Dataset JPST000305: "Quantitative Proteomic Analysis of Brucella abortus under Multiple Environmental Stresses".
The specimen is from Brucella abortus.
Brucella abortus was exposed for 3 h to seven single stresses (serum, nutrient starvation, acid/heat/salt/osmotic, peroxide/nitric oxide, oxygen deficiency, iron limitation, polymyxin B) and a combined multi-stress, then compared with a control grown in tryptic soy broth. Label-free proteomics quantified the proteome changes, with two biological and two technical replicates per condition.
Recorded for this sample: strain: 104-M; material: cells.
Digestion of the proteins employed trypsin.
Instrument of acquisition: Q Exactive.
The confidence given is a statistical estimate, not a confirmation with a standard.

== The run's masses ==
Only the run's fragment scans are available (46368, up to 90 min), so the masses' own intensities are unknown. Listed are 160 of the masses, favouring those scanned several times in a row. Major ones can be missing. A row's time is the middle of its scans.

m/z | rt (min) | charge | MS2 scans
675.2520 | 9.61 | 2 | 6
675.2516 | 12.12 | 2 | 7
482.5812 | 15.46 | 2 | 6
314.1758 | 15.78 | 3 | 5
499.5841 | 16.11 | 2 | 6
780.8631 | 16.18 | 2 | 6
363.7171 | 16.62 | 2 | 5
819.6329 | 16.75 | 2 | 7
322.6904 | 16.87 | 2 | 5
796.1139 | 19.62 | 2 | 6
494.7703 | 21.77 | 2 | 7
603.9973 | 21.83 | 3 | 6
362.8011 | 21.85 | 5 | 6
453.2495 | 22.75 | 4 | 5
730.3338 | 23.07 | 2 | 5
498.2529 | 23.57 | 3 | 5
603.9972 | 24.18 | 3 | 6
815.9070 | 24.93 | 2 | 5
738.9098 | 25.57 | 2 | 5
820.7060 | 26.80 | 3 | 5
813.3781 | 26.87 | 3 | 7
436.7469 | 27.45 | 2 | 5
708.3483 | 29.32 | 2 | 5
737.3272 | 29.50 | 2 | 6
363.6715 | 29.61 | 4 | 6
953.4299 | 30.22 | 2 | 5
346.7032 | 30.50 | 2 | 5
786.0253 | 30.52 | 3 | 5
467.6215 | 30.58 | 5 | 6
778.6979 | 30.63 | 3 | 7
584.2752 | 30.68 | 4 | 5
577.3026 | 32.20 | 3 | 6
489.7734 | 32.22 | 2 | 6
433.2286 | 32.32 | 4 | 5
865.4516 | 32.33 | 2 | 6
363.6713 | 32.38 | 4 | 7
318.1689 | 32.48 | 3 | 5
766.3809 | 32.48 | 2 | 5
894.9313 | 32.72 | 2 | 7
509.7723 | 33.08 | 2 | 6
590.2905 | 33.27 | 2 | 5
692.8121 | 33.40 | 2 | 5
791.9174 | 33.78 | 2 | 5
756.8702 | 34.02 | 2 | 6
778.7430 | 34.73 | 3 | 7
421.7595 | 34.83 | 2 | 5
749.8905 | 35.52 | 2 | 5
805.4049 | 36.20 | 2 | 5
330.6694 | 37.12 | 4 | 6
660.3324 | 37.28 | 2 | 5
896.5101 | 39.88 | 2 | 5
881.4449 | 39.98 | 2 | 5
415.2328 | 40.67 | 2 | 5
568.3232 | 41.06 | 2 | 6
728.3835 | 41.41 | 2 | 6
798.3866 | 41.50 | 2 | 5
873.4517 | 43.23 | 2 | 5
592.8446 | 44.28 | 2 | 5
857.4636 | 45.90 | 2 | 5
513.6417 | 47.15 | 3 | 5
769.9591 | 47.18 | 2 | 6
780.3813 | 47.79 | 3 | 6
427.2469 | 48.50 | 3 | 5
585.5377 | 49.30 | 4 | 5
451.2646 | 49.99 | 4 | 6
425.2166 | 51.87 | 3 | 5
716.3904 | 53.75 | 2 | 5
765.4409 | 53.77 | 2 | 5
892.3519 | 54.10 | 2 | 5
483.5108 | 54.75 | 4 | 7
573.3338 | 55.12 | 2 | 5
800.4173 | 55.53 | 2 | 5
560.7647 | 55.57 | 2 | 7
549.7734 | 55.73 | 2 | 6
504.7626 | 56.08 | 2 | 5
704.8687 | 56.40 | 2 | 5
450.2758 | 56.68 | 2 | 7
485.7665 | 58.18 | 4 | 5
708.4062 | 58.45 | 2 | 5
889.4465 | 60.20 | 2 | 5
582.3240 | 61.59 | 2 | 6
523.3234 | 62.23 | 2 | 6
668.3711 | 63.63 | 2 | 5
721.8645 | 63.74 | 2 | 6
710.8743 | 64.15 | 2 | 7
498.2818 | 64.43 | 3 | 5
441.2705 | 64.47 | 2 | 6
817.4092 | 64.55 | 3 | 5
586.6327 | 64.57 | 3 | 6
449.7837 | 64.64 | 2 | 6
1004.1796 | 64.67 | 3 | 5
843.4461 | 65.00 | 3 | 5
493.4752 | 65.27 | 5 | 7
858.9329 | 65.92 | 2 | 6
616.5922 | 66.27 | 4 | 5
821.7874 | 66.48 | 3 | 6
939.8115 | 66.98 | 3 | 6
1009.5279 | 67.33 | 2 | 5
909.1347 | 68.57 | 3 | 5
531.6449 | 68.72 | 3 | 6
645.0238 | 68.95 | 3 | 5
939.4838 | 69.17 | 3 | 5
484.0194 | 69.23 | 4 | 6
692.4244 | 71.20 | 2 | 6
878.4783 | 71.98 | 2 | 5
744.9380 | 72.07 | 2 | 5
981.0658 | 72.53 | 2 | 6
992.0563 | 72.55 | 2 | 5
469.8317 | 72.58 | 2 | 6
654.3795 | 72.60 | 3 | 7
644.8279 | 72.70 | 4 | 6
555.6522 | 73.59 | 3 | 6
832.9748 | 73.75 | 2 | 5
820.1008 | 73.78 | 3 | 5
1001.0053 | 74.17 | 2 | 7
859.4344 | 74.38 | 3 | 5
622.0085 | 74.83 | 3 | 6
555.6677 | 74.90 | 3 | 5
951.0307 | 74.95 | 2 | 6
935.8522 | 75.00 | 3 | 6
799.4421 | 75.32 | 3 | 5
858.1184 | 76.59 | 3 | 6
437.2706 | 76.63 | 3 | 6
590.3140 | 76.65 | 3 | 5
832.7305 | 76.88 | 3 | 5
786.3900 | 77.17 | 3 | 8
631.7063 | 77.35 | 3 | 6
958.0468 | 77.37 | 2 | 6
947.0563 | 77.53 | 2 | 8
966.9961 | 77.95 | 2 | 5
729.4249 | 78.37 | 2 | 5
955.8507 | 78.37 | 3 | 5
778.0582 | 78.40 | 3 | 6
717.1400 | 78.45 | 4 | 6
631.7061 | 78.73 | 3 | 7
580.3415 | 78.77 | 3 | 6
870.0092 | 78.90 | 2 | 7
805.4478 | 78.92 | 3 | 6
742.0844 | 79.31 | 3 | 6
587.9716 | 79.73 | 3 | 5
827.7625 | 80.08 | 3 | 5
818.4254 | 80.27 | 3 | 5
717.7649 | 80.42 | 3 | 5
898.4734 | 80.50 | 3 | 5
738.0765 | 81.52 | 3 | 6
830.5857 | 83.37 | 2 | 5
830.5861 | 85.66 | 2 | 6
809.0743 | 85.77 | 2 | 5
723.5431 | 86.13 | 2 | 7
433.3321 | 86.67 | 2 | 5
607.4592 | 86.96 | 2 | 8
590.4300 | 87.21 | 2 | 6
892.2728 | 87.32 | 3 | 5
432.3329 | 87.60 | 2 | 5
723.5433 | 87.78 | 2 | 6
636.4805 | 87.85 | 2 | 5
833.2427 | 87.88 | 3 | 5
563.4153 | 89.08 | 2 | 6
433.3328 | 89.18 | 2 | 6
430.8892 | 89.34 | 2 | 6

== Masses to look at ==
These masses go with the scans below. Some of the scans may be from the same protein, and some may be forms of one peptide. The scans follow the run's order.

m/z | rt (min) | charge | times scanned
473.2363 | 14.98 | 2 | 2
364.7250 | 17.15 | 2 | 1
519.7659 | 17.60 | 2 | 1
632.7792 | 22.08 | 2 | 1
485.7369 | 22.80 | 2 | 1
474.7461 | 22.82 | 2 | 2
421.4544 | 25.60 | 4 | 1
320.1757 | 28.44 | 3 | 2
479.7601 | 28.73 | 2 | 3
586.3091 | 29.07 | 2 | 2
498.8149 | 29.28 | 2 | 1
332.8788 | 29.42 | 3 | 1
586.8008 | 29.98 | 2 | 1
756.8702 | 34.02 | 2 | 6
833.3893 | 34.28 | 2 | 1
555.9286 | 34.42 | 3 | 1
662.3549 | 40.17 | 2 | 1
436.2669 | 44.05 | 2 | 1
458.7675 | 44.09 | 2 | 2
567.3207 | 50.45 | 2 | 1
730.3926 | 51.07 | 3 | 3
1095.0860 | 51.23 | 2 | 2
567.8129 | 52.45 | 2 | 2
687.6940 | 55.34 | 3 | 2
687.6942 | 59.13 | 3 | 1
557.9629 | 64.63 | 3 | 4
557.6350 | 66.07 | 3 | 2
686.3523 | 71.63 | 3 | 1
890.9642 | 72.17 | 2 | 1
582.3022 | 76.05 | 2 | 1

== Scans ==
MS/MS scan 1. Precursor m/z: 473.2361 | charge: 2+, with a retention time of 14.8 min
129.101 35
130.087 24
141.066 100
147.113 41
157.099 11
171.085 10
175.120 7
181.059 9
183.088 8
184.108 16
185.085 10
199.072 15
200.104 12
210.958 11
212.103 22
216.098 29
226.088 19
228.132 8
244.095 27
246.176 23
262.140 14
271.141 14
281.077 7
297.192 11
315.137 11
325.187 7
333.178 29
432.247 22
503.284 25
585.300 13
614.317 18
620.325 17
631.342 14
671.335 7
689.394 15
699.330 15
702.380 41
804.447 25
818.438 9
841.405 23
Best candidate: NEAQAVADK
How sure: almost certain, 99%
Fragment matches: y1 (147.11) | y2 (262.14) | y3 (333.18) | y4 (432.25) | y5 (503.28) | y6 (631.34) | y7 (702.38) | b2 (244.10) | y1-18 (129.10) | y1-17 (130.09) | y6-17 (614.32) | a2 (216.10) | int(AQA) (271.14)

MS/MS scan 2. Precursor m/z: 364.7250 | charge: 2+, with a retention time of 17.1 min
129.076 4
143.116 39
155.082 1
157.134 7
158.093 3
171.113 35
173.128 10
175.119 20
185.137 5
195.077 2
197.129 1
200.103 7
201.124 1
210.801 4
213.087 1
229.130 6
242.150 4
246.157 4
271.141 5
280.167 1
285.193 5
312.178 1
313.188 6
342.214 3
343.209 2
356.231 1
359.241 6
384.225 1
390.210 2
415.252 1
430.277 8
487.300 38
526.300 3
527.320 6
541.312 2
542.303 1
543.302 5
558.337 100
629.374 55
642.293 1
Best candidate: VAAGAIAR
How sure: almost certain, 99%
Fragment matches: y1 (175.12) | y2 (246.16) | y3 (359.24) | y4 (430.28) | y5 (487.30) | y6 (558.34) | y7 (629.37) | b2 (171.11) | b3 (242.15) | y1-17 (158.09) | y2-17 (229.13) | y3-17 (342.21) | y6-17 (541.31) | a2 (143.12) | int(AAG) (200.10) | int(AAGA) (271.14) | int(AGAI) (313.19)

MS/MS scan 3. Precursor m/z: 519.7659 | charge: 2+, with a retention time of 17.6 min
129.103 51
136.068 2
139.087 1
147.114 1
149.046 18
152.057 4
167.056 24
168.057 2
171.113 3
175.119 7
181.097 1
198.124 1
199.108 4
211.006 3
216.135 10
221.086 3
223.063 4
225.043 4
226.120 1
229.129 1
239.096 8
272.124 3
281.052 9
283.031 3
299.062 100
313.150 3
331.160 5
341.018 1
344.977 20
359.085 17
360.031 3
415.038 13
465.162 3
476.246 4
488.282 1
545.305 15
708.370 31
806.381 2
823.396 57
Best candidate: SKDYGEIAR
How sure: almost certain, 99%
Fragment matches: y1 (175.12) | y4 (488.28) | y5 (545.31) | y6 (708.37) | y7 (823.40) | y8^2 (476.25) | b2 (216.14) | b3 (331.16) | y2-17 (229.13) | b2-18 (198.12) | b2-17 (199.11) | b3-18 (313.15) | int(DYGE) (465.16)

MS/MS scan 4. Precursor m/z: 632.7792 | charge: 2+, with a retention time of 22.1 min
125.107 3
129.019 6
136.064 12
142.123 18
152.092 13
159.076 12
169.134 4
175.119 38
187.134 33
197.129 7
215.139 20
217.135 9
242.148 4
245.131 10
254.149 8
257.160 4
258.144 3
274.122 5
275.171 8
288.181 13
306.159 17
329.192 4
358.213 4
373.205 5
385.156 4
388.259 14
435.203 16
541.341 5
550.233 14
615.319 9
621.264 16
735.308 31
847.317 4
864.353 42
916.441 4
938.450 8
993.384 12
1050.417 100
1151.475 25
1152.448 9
Best candidate: LTGEENADEMR
How sure: almost certain, 99%
Fragment matches: y1 (175.12) | y2 (306.16) | y3 (435.20) | y4 (550.23) | y5 (621.26) | y6 (735.31) | y7 (864.35) | y8 (993.38) | y9 (1050.42) | y10 (1151.48) | b2 (215.14) | y7-17 (847.32) | b2-18 (197.13) | b3-18 (254.15) | int(TG) (159.08)

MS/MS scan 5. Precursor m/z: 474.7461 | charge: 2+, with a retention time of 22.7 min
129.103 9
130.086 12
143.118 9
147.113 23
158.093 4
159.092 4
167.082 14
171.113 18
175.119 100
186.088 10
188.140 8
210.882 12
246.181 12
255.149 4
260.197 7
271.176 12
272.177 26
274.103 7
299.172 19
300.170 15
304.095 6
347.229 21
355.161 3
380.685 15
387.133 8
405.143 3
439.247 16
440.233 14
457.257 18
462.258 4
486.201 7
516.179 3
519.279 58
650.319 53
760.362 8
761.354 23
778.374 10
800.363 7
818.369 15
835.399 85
Best candidate: LGQMGDTVK
How sure: almost certain, 99%
Fragment matches: y1 (147.11) | y2 (246.18) | y3 (347.23) | y4 (462.26) | y5 (519.28) | y6 (650.32) | y7 (778.37) | y8 (835.40) | b2 (171.11) | b3 (299.17) | y1-18 (129.10) | y1-17 (130.09) | y7-18 (760.36) | y7-17 (761.35) | y7-18^2 (380.69) | y8-17 (818.37) | a2 (143.12) | a3 (271.18) | int(GQ-28) (158.09) | int(GQ) (186.09) | int(GDT) (274.10) | int(MGD) (304.10) | int(MGDT) (405.14)

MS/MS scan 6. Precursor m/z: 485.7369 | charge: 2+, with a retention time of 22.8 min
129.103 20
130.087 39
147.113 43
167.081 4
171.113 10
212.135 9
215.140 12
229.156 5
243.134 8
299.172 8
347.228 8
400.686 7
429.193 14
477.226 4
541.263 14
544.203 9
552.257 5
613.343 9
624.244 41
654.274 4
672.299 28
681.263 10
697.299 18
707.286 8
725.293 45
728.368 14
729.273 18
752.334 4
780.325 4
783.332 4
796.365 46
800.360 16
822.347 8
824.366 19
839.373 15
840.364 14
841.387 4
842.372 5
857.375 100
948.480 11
Relative to scan 5, this peptide measures about 21.98 Da heavier. The peaks in common include that scan's b2, b3, y1 and y3. Moved by the same mass: scan 5's y5 to 541.26, y6 to 672.30, y7 to 800.36, y8 to 857.38.
Best candidate: LGQMGDTVK + a sodium ion in place of a proton (+21.982 Da) (site open)
How sure: highly likely, 90%
Fragment matches: y1 (147.11) | y3 (347.23) | y5 (541.26) | y6 (672.30) | y7 (800.36) | y7^2 (400.69) | y8 (857.38) | y8^2 (429.19) | b2 (171.11) | b3 (299.17) | b6 (624.24) | b7 (725.29) | b8 (824.37) | y1-18 (129.10) | y1-17 (130.09) | y2-17 (229.16) | y7-17 (783.33) | y8-18 (839.37) | y8-17 (840.36) | b7-18 (707.29) | a7 (697.30) | a8 (796.37) | prec-17^2 (477.23)

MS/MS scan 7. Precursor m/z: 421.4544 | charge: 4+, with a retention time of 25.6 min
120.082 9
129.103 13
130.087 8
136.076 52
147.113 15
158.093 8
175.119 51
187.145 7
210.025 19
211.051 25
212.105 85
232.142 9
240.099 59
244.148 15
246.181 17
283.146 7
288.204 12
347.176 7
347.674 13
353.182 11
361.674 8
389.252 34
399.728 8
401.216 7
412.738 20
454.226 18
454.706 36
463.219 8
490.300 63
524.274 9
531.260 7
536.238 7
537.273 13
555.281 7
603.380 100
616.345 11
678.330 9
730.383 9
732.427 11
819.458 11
Best candidate: QYRPGHADYAYDVK
How sure: highly likely, 90%
Fragment matches: y1 (147.11) | y2 (246.18) | y4 (524.27) | b8^2 (463.22) | y1-18 (129.10) | y1-17 (130.09) | b6-17^2 (361.67) | b8-17^2 (454.71) | b9-17^2 (536.24) | Y immonium (136.08)

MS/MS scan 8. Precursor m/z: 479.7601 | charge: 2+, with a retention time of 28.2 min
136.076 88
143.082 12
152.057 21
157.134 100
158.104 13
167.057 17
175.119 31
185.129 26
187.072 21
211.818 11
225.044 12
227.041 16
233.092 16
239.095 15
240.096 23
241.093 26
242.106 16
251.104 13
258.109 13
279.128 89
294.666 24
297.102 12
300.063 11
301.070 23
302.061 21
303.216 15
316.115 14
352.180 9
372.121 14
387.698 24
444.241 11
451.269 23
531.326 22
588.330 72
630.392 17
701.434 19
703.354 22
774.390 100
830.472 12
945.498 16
Best candidate: AIADHYLR
How sure: almost certain, 99%
Fragment matches: y1 (175.12) | y3 (451.27) | y4 (588.33) | y4^2 (294.67) | y5 (703.35) | y5^2 (352.18) | y6 (774.39) | y6^2 (387.70) | y7^2 (444.24) | b2 (185.13) | a2 (157.13) | int(AD) (187.07) | Y immonium (136.08)

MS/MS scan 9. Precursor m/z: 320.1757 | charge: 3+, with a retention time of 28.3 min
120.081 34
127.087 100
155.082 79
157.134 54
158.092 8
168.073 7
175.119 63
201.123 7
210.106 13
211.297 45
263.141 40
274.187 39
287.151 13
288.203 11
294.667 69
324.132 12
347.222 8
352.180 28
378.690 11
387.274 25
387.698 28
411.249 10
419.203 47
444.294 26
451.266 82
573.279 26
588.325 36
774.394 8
The same neutral mass as scan 8, in a different charge state and at about the same time. The peaks in common include scan 8's y1, y3, y4, y4^2, y5^2, y6 and y6^2.
Best candidate: AIADHYLR
How sure: almost certain, 99%
Fragment matches: y1 (175.12) | y2 (288.20) | y3 (451.27) | y4 (588.33) | y4^2 (294.67) | y5^2 (352.18) | y6 (774.39) | y6^2 (387.70) | y1-17 (158.09) | y6-18^2 (378.69) | a2 (157.13) | int(ADH) (324.13)

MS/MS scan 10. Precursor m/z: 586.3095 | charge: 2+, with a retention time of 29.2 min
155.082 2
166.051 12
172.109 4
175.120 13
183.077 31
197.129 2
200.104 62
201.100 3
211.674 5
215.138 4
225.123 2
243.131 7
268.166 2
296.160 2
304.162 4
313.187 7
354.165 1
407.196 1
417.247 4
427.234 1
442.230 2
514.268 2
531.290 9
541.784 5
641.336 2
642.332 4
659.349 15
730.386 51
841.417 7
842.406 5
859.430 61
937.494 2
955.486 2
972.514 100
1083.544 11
Best candidate: AQLEAQNLER
How sure: almost certain, 99%
Fragment matches: y1 (175.12) | y2 (304.16) | y3 (417.25) | y4 (531.29) | y5 (659.35) | y6 (730.39) | y7 (859.43) | y8 (972.51) | b2 (200.10) | b3 (313.19) | b4 (442.23) | y4-17 (514.27) | y7-18 (841.42) | y7-17 (842.41) | y8-17 (955.49) | y9-17 (1083.54) | y9-18^2 (541.78) | b2-17 (183.08) | b3-17 (296.16) | a2 (172.11) | int(AQNL) (427.23)

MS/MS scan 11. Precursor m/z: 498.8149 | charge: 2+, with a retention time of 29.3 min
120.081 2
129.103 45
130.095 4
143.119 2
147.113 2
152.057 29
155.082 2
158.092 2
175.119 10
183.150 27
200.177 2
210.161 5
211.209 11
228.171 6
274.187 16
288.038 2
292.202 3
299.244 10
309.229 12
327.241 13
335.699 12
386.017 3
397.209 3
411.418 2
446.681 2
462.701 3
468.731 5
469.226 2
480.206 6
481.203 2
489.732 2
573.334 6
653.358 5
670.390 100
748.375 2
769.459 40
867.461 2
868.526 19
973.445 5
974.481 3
Best candidate: KVVPGLEVR
How sure: almost certain, 99%
Fragment matches: y1 (175.12) | y2 (274.19) | y5 (573.33) | y6 (670.39) | y6^2 (335.70) | y7 (769.46) | y8 (868.53) | b2 (228.17) | b3 (327.24) | y1-17 (158.09) | y6-17 (653.36) | b2-18 (210.16) | b3-18 (309.23) | a2 (200.18) | a3 (299.24) | int(PG) (155.08) | int(PGLE) (397.21)

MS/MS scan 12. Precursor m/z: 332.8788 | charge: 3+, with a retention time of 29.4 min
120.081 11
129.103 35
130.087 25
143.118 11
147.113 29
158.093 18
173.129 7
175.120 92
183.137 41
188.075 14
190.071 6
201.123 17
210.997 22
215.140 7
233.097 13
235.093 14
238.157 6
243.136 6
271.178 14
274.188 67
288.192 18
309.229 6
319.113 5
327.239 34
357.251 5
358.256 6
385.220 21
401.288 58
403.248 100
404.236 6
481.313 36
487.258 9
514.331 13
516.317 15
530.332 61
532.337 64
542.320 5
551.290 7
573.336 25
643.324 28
The same neutral mass as scan 11, in a different charge state and at about the same time. Shared peaks include that scan's b3, y1, y2 and y5.
Best candidate: KVVPGLEVR
How sure: almost certain, 99%
Fragment matches: y1 (175.12) | y2 (274.19) | y4 (516.32) | y5 (573.34) | b3 (327.24) | b5 (481.31) | y1-17 (158.09) | y3-18 (385.22) | b3-18 (309.23) | b8-17^2 (403.25) | int(LE-28) (215.14) | int(LE) (243.14)

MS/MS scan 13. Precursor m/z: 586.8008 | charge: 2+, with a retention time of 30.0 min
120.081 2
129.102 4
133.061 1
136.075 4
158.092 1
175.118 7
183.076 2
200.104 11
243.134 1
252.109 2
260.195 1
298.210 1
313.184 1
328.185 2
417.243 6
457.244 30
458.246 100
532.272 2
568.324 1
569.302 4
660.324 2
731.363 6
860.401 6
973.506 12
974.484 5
Compared with scan 10, the neutral mass is about 0.98 Da heavier. The peaks in common include that scan's b2, b3, y1 and y3. Shifted by that mass: that scan's y4 to 532.27, y5 to 660.32, y6 to 731.36, y7 to 860.40, y8 to 973.51.
Best candidate: AQLEAQN[Deamidated]LER
How sure: almost certain, 99%
Fragment matches: y1 (175.12) | y3 (417.24) | y4 (532.27) | y5 (660.32) | y6 (731.36) | y7 (860.40) | y8 (973.51) | b2 (200.10) | b3 (313.18) | y1-17 (158.09) | b2-17 (183.08)

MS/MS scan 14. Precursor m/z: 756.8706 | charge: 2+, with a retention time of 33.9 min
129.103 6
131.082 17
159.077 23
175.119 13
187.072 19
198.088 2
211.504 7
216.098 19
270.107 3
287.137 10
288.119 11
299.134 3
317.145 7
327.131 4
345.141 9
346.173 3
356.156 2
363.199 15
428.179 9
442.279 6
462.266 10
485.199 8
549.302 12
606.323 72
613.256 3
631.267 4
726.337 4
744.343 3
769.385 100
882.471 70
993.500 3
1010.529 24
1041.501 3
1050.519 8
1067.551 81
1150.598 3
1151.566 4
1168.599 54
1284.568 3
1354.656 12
Best candidate: SAGETGQLYGSVSTR
How sure: almost certain, 99%
Fragment matches: y1 (175.12) | y3 (363.20) | y4 (462.27) | y5 (549.30) | y6 (606.32) | y7 (769.39) | y8 (882.47) | y9 (1010.53) | y10 (1067.55) | y11 (1168.60) | y13 (1354.66) | b2 (159.08) | b3 (216.10) | b4 (345.14) | b7 (631.27) | y3-17 (346.17) | y9-17 (993.50) | y10-17 (1050.52) | y11-17 (1151.57) | b3-18 (198.09) | b4-18 (327.13) | b5-18 (428.18) | b6-18 (485.20) | b7-18 (613.26) | b8-18 (726.34) | a2 (131.08) | a4 (317.15) | int(GE) (187.07) | int(GET-18) (270.11) | int(TGQ) (287.14) | int(GET) (288.12)

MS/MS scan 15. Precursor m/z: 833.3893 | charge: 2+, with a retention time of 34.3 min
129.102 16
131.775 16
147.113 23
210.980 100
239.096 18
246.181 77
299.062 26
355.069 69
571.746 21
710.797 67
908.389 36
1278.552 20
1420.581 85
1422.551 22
Best candidate: [Gln->pyro-Glu]-QYRPGHADYAYDVK
How sure: highly likely, 90%
Fragment matches: y1 (147.11) | y2 (246.18) | b8 (908.39) | b10^2 (571.75) | b12 (1420.58) | b12^2 (710.80) | y1-18 (129.10)

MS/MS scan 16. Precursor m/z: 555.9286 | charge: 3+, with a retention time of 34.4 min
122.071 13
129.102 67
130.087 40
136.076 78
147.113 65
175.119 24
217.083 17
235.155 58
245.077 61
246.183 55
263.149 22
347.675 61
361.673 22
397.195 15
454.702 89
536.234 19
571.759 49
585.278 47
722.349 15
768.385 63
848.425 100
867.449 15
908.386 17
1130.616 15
Same neutral mass as scan 15, in a different charge state and at about the same time. Recurring here: that scan's b8, b10^2, y1 and y2.
Best candidate: [Gln->pyro-Glu]-QYRPGHADYAYDVK
How sure: almost certain, 99%
Fragment matches: y1 (147.11) | y2 (246.18) | b5 (585.28) | b6 (722.35) | b6^2 (361.67) | b7^2 (397.20) | b8 (908.39) | b8^2 (454.70) | b9^2 (536.23) | b10^2 (571.76) | y1-18 (129.10) | y1-17 (130.09) | Y immonium (136.08)

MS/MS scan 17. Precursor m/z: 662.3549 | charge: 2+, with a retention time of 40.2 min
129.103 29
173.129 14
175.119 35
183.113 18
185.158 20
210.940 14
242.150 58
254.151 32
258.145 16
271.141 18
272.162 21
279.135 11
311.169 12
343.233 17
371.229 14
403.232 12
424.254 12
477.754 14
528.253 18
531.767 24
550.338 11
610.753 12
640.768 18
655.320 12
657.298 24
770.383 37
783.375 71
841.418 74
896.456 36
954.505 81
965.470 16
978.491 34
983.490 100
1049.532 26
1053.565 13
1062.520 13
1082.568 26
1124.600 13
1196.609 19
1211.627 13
Best candidate: GALVSIGAHDIDR
How sure: almost certain, 99%
Fragment matches: y1 (175.12) | y3 (403.23) | y5 (655.32) | y7 (783.38) | y8 (896.46) | y9 (983.49) | y10 (1082.57) | b3 (242.15) | y9-18 (965.47) | int(SIG) (258.15) | int(ALVS) (371.23)

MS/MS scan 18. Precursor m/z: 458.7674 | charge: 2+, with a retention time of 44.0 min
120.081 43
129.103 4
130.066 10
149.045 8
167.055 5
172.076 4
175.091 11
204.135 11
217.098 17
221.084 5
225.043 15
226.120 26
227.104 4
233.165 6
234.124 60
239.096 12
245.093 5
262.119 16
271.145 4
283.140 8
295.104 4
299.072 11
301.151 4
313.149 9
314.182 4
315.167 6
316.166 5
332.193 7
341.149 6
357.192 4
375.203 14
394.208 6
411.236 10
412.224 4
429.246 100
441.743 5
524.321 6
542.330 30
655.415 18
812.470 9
Best candidate: NFLLPQGK
How sure: almost certain, 99%
Fragment matches: y2 (204.14) | y3 (332.19) | y4 (429.25) | y5 (542.33) | y6 (655.42) | b2 (262.12) | b3 (375.20) | y1-18 (129.10) | y3-18 (314.18) | y3-17 (315.17) | y4-18 (411.24) | b2-17 (245.09) | b3-18 (357.19) | a2 (234.12) | int(PQ) (226.12) | int(PQG) (283.14) | F immonium (120.08)

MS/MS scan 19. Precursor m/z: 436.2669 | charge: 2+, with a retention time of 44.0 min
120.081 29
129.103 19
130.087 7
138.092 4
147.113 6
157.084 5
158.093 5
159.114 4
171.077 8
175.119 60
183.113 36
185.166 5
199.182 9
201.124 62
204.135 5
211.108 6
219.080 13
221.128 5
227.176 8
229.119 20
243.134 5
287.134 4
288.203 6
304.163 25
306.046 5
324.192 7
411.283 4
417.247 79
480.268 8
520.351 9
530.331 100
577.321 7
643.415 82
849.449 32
Best candidate: EVILLER
How sure: highly likely, 95%
Fragment matches: y1 (175.12) | y2 (304.16) | y3 (417.25) | y4 (530.33) | y5 (643.42) | b2 (229.12) | y1-17 (158.09) | y2-17 (287.13) | b2-18 (211.11) | b3-18 (324.19) | a2 (201.12) | int(IL-28) (199.18) | int(IL) (227.18) | int(LE) (243.13)

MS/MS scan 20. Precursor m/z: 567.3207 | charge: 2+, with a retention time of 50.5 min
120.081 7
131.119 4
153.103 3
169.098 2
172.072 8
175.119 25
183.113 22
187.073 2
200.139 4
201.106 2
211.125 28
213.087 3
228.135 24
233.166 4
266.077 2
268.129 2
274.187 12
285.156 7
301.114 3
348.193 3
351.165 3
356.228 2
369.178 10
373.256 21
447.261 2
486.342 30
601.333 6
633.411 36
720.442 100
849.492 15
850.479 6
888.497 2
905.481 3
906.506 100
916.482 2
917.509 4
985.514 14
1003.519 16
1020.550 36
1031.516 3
Best candidate: LNGESFIVVR
How sure: almost certain, 99%
Fragment matches: y1 (175.12) | y2 (274.19) | y3 (373.26) | y4 (486.34) | y5 (633.41) | y6 (720.44) | y7 (849.49) | y8 (906.51) | y9 (1020.55) | b2 (228.14) | b3 (285.16) | y3-17 (356.23) | y8-18 (888.50) | y9-17 (1003.52) | b3-17 (268.13) | a2 (200.14) | int(NG) (172.07) | int(GE) (187.07) | int(NGE) (301.11) | int(SFI) (348.19) | int(SFIV) (447.26) | F immonium (120.08)

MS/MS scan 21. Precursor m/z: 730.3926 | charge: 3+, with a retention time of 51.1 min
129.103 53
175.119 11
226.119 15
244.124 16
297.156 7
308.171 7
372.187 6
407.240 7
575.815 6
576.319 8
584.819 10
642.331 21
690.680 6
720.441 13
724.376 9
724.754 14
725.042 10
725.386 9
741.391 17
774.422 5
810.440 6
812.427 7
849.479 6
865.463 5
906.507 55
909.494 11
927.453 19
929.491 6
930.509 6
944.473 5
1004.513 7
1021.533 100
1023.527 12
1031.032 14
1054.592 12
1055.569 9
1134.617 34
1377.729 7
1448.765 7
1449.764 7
Compared with scan 20, the neutral mass is about 1055.53 Da heavier. Recurring here: that scan's y1, y6, y7 and y8.
Best candidate: KNEAQAVADKLN[Deamidated]GESFIVVR
How sure: almost certain, 99%
Fragment matches: y1 (175.12) | y6 (720.44) | y7 (849.48) | y8 (906.51) | y9 (1021.53) | y10 (1134.62) | y12 (1377.73) | y13 (1448.77) | y14^2 (774.42) | y17^2 (909.49) | y19^2 (1031.03) | b3 (372.19) | b6 (642.33) | b7 (741.39) | b8 (812.43) | b9 (927.45) | b11^2 (584.82) | y9-17 (1004.51) | y16-17^2 (865.46) | b2-17 (226.12) | b11-18^2 (575.82) | prec-18^3 (724.38) | b11-18^2 iso1 (576.32) | y13 iso1 (1449.76)

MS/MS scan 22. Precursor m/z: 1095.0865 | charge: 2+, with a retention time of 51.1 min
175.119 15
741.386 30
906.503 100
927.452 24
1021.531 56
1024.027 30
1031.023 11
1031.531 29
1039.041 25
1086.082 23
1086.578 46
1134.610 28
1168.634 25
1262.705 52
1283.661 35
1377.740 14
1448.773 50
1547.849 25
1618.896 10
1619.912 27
The same neutral mass as scan 21, at another charge and at about the same time. Recurring here: scan 21's b9, y1, y8, y9, y10, y12, y13 and y19^2.
Best candidate: KNEAQAVADKLN[Deamidated]GESFIVVR
How sure: almost certain, 99%
Fragment matches: y1 (175.12) | y8 (906.50) | y9 (1021.53) | y10 (1134.61) | y11 (1262.71) | y12 (1377.74) | y13 (1448.77) | y14 (1547.85) | y15 (1618.90) | y19^2 (1031.02) | b7 (741.39) | b9 (927.45) | b11 (1168.63) | b12 (1283.66) | prec-18^2 (1086.08) | prec-17^2 (1086.58)

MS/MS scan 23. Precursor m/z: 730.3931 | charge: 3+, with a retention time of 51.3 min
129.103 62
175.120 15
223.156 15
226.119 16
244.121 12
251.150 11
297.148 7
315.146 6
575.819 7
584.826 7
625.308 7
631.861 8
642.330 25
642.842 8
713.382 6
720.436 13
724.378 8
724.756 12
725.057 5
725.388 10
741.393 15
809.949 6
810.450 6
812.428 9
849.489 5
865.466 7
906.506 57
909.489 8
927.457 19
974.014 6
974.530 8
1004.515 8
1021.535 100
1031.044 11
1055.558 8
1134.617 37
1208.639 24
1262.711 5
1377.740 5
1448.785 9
Same neutral mass as scan 22, in a different charge state and at about the same time. Recurring here: that scan's y1, y8, y9, y10, y11, y12, y13 and y19^2.
Best candidate: KNEAQAVADKLN[Deamidated]GESFIVVR
How sure: almost certain, 99%
Fragment matches: y1 (175.12) | y6 (720.44) | y7 (849.49) | y8 (906.51) | y9 (1021.54) | y10 (1134.62) | y11 (1262.71) | y11^2 (631.86) | y12 (1377.74) | y13 (1448.79) | y15^2 (809.95) | y17^2 (909.49) | y18^2 (974.01) | y19^2 (1031.04) | b6 (642.33) | b7 (741.39) | b8 (812.43) | b9 (927.46) | b10 (1055.56) | b11^2 (584.83) | y9-17 (1004.52) | y16-17^2 (865.47) | b2-17 (226.12) | b11-18^2 (575.82) | prec-18^3 (724.38) | y15^2 iso1 (810.45)

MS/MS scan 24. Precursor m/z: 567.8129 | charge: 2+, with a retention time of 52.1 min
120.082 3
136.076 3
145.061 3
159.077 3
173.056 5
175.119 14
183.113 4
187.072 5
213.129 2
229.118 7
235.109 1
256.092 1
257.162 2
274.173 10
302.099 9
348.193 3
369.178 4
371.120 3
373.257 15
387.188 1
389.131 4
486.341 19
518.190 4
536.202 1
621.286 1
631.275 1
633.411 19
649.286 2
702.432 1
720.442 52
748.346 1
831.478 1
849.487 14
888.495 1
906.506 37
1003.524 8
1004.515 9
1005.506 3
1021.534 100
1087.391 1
Compared with scan 20, this peptide measures about 0.98 Da heavier. The peaks in common include scan 20's y1, y3, y4, y5, y6, y7 and y8. Shifted by that mass: scan 20's b2 to 229.12, y9 to 1021.53.
Best candidate: LN[Deamidated]GESFIVVR
How sure: almost certain, 99%
Fragment matches: y1 (175.12) | y3 (373.26) | y4 (486.34) | y5 (633.41) | y6 (720.44) | y7 (849.49) | y8 (906.51) | y9 (1021.53) | b2 (229.12) | b6 (649.29) | y2-17 (257.16) | y6-18 (702.43) | y7-18 (831.48) | y8-18 (888.50) | y9-18 (1003.52) | y9-17 (1004.52) | b6-18 (631.28) | a6 (621.29) | int(N[Deamidated]G-28) (145.06) | int(GE-28) (159.08) | int(N[Deamidated]G) (173.06) | int(GE) (187.07) | int(SF) (235.11) | int(N[Deamidated]GE) (302.10) | int(SFI) (348.19) | int(N[Deamidated]GES) (389.13) | F immonium (120.08)

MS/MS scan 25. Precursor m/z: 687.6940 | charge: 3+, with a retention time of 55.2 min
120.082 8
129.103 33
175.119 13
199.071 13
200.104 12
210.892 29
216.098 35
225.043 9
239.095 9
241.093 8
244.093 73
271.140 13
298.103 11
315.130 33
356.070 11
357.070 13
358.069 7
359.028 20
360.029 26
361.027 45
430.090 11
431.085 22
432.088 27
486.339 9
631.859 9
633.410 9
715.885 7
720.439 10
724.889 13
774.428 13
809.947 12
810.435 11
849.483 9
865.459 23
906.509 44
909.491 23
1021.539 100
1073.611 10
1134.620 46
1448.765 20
Compared with scan 21, this peptide measures about 128.10 Da lighter. Recurring here: scan 21's y6, y7, y8, y9, y10, y13, y14^2 and y17^2. Shifted by that mass: scan 21's b3 to 244.09 (b2 here).
Best candidate: NEAQAVADKLN[Deamidated]GESFIVVR
How sure: almost certain, 99%
Fragment matches: y1 (175.12) | y4 (486.34) | y5 (633.41) | y6 (720.44) | y7 (849.48) | y8 (906.51) | y9 (1021.54) | y10 (1134.62) | y11^2 (631.86) | y13 (1448.77) | y13^2 (724.89) | y14^2 (774.43) | y15^2 (809.95) | y17^2 (909.49) | b2 (244.09) | b3 (315.13) | y13-18^2 (715.89) | y16-17^2 (865.46) | b3-17 (298.10) | a2 (216.10) | int(AQ) (200.10) | int(AQA) (271.14) | F immonium (120.08)

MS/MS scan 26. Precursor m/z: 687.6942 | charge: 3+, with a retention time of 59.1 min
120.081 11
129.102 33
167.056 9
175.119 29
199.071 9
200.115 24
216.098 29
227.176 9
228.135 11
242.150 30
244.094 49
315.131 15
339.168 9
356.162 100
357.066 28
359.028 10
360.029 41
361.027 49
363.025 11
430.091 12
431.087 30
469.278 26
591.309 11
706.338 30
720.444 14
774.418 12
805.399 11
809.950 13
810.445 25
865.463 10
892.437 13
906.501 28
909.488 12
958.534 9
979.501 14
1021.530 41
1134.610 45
The same precursor as scan 25, but 4 min later. The peaks in common include scan 25's y1, y6, y8, y9, y10, y14^2, y15^2 and y17^2.
Best candidate: NEAQAVADKLN[Deamidated]GESFIVVR
How sure: almost certain, 99%
Fragment matches: y1 (175.12) | y6 (720.44) | y8 (906.50) | y9 (1021.53) | y10 (1134.61) | y14^2 (774.42) | y15^2 (809.95) | y17^2 (909.49) | b2 (244.09) | b3 (315.13) | y16-17^2 (865.46) | a2 (216.10) | int(AVA) (242.15) | F immonium (120.08)

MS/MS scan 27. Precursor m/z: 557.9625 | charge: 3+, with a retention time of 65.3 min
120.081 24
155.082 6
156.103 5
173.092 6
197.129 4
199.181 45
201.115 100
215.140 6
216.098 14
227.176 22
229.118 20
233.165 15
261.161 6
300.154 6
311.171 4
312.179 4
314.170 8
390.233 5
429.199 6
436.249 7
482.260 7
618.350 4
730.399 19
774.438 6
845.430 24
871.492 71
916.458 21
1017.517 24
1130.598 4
Best candidate: DIAEIITAN[Deamidated]GFTLHR
How sure: almost certain, 99%
Fragment matches: y2 (312.18) | y6 (730.40) | y7 (845.43) | y8 (916.46) | y9 (1017.52) | y10 (1130.60) | b2 (229.12) | b3 (300.15) | b4 (429.20) | int(IAE) (314.17) | F immonium (120.08)

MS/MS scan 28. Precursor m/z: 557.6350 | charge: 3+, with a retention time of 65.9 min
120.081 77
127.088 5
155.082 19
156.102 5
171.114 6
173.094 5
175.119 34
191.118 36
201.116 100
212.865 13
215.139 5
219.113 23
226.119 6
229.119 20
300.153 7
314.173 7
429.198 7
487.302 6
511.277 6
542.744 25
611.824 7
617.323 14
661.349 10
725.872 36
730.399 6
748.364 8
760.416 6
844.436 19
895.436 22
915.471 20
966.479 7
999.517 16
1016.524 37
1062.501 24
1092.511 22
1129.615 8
Against scan 27, this peptide measures about 0.98 Da lighter. Shared peaks include scan 27's b2, b3, b4 and y6. Moved by the same mass: scan 27's y7 to 844.44, y8 to 915.47, y9 to 1016.52, y10 to 1129.62.
Best candidate: DIAEIITANGFTLHR
How sure: almost certain, 99%
Fragment matches: y1 (175.12) | y6 (730.40) | y7 (844.44) | y8 (915.47) | y9 (1016.52) | y10 (1129.62) | b2 (229.12) | b3 (300.15) | b4 (429.20) | y9-17 (999.52) | int(IAE) (314.17) | F immonium (120.08)

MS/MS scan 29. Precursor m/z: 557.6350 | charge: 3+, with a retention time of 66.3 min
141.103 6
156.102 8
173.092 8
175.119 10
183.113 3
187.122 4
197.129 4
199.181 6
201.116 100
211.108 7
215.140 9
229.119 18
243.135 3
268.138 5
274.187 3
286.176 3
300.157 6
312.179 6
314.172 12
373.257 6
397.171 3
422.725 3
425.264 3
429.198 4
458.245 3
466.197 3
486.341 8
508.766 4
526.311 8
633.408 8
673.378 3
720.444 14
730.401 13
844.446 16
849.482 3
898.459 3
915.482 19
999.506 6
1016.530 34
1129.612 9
Same precursor as scan 28 and at about the same time. Recurring here: scan 28's b3, b4, y1, y6, y7, y8, y9 and y10.
Best candidate: DIAEIITANGFTLHR
How sure: almost certain, 99%
Fragment matches: y1 (175.12) | y2 (312.18) | y3 (425.26) | y4 (526.31) | y5 (673.38) | y6 (730.40) | y7 (844.45) | y7^2 (422.73) | y8 (915.48) | y8^2 (458.25) | y9 (1016.53) | y9^2 (508.77) | y10 (1129.61) | b2 (229.12) | b3 (300.16) | b4 (429.20) | y8-17 (898.46) | y9-17 (999.51) | b2-18 (211.11) | int(TA) (173.09) | int(IT-18) (197.13) | int(IT) (215.14) | int(EI) (243.14) | int(ITA) (286.18) | int(IAE) (314.17)

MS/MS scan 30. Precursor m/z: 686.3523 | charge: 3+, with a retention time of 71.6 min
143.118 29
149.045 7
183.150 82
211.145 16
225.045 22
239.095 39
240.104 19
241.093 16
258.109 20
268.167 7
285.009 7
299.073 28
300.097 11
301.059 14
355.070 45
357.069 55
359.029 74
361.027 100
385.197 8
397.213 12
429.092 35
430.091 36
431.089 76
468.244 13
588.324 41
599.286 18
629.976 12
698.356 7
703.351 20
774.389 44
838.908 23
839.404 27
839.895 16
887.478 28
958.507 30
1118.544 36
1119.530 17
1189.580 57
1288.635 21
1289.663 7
Relative to scan 8, this peptide measures about 1098.53 Da heavier. Recurring here: that scan's y4, y5 and y6.
Best candidate: AVPIGEAMVAC[Carbamidomethyl]AIADHYLR
How sure: almost certain, 99%
Fragment matches: y4 (588.32) | y5 (703.35) | y6 (774.39) | y7 (887.48) | y8 (958.51) | y9 (1118.54) | y10 (1189.58) | y11 (1288.64) | y15^2 (838.91) | b3 (268.17) | a2 (143.12) | int(GEA) (258.11) | int(PIGEA) (468.24) | int(PIGEAM) (599.29) | y15^2 iso1 (839.40)

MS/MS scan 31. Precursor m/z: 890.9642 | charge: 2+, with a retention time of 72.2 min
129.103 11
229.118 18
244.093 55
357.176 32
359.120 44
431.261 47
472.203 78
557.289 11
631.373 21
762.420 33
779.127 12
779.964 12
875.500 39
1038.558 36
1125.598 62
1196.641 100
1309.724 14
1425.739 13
Best candidate: LDQDIASYLMSINAVK
How sure: almost certain, 99%
Fragment matches: y4 (431.26) | y6 (631.37) | y7 (762.42) | y8 (875.50) | y9 (1038.56) | y10 (1125.60) | y11 (1196.64) | y12 (1309.72) | b2 (229.12) | b3 (357.18) | b4 (472.20) | y1-18 (129.10) | int(DQ) (244.09) | int(DQD) (359.12)

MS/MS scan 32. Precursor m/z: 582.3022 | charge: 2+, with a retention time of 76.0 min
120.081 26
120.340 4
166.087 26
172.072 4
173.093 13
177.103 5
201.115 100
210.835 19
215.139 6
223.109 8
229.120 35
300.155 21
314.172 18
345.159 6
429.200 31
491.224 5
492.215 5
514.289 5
Relative to scan 28, this peptide measures about 507.29 Da lighter. Shared peaks include that scan's b2, b3 and b4. Shifted by that mass: scan 28's y6 to 223.11 (y2 here).
Best candidate: DIAEIITANGF
How sure: almost certain, 99%
Fragment matches: y1 (166.09) | y2 (223.11) | b2 (229.12) | b3 (300.16) | b4 (429.20) | y5-18 (491.22) | y5-17 (492.22) | int(NG) (172.07) | int(TA) (173.09) | int(IT) (215.14) | int(IAE) (314.17) | F immonium (120.08)

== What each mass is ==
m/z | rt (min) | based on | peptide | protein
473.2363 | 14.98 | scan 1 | NEAQAVADK | rplI
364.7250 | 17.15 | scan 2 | VAAGAIAR | aroC
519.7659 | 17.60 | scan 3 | SKDYGEIAR | aroC
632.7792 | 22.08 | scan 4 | LTGEENADEMR | aroC
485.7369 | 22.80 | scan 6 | LGQMGDTVK with a sodium ion in place of a proton (+21.982 Da) (unlocalised) | rplI
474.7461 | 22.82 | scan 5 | LGQMGDTVK | rplI
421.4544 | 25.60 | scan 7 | QYRPGHADYAYDVK | aroC
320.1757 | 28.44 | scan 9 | AIADHYLR | aroC
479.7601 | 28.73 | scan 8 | AIADHYLR | aroC
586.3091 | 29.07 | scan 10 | AQLEAQNLER | rplI
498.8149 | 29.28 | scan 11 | KVVPGLEVR | aroC
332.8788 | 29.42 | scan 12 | KVVPGLEVR | aroC
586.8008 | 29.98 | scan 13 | AQLEAQN[Deamidated]LER | rplI
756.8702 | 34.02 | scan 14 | SAGETGQLYGSVSTR | rplI
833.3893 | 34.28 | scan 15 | [Gln->pyro-Glu]-QYRPGHADYAYDVK | aroC
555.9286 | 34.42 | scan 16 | [Gln->pyro-Glu]-QYRPGHADYAYDVK | aroC
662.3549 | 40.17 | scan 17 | GALVSIGAHDIDR | aroC
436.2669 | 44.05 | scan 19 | EVILLER | rplI
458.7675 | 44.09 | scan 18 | NFLLPQGK | rplI
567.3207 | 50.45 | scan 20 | LNGESFIVVR | rplI
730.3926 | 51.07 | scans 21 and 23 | KNEAQAVADKLN[Deamidated]GESFIVVR | rplI
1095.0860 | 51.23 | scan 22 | KNEAQAVADKLN[Deamidated]GESFIVVR | rplI
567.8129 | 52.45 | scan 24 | LN[Deamidated]GESFIVVR | rplI
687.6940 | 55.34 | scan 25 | NEAQAVADKLN[Deamidated]GESFIVVR | rplI
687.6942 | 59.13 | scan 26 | NEAQAVADKLN[Deamidated]GESFIVVR | rplI
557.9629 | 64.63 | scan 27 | DIAEIITAN[Deamidated]GFTLHR | rplI
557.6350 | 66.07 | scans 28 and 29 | DIAEIITANGFTLHR | rplI
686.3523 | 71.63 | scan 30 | AVPIGEAMVAC[Carbamidomethyl]AIADHYLR | aroC
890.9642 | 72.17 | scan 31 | LDQDIASYLMSINAVK | aroC
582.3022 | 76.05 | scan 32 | DIAEIITANGF | rplI

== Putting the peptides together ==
- Scans 1, 5, 6, 10, 13, 14, 18, 19, 20, 21, 22, 23, 24, 25, 26, 27, 28, 29 and 32: 11 peptides of Large ribosomal subunit protein bL9 (rplI, Q57ER5). These scans cover residues 2-8, 12-20, 28-35 and 52-111 of its 189 residues.
- Scans 2, 3, 4, 7, 8, 9, 11, 12, 15, 16, 17, 30 and 31: 9 peptides of Chorismate synthase (aroC, Q57ET8). These scans cover residues 98-120, 141-170, 231-246, 259-269 and 338-356 of its 364 residues.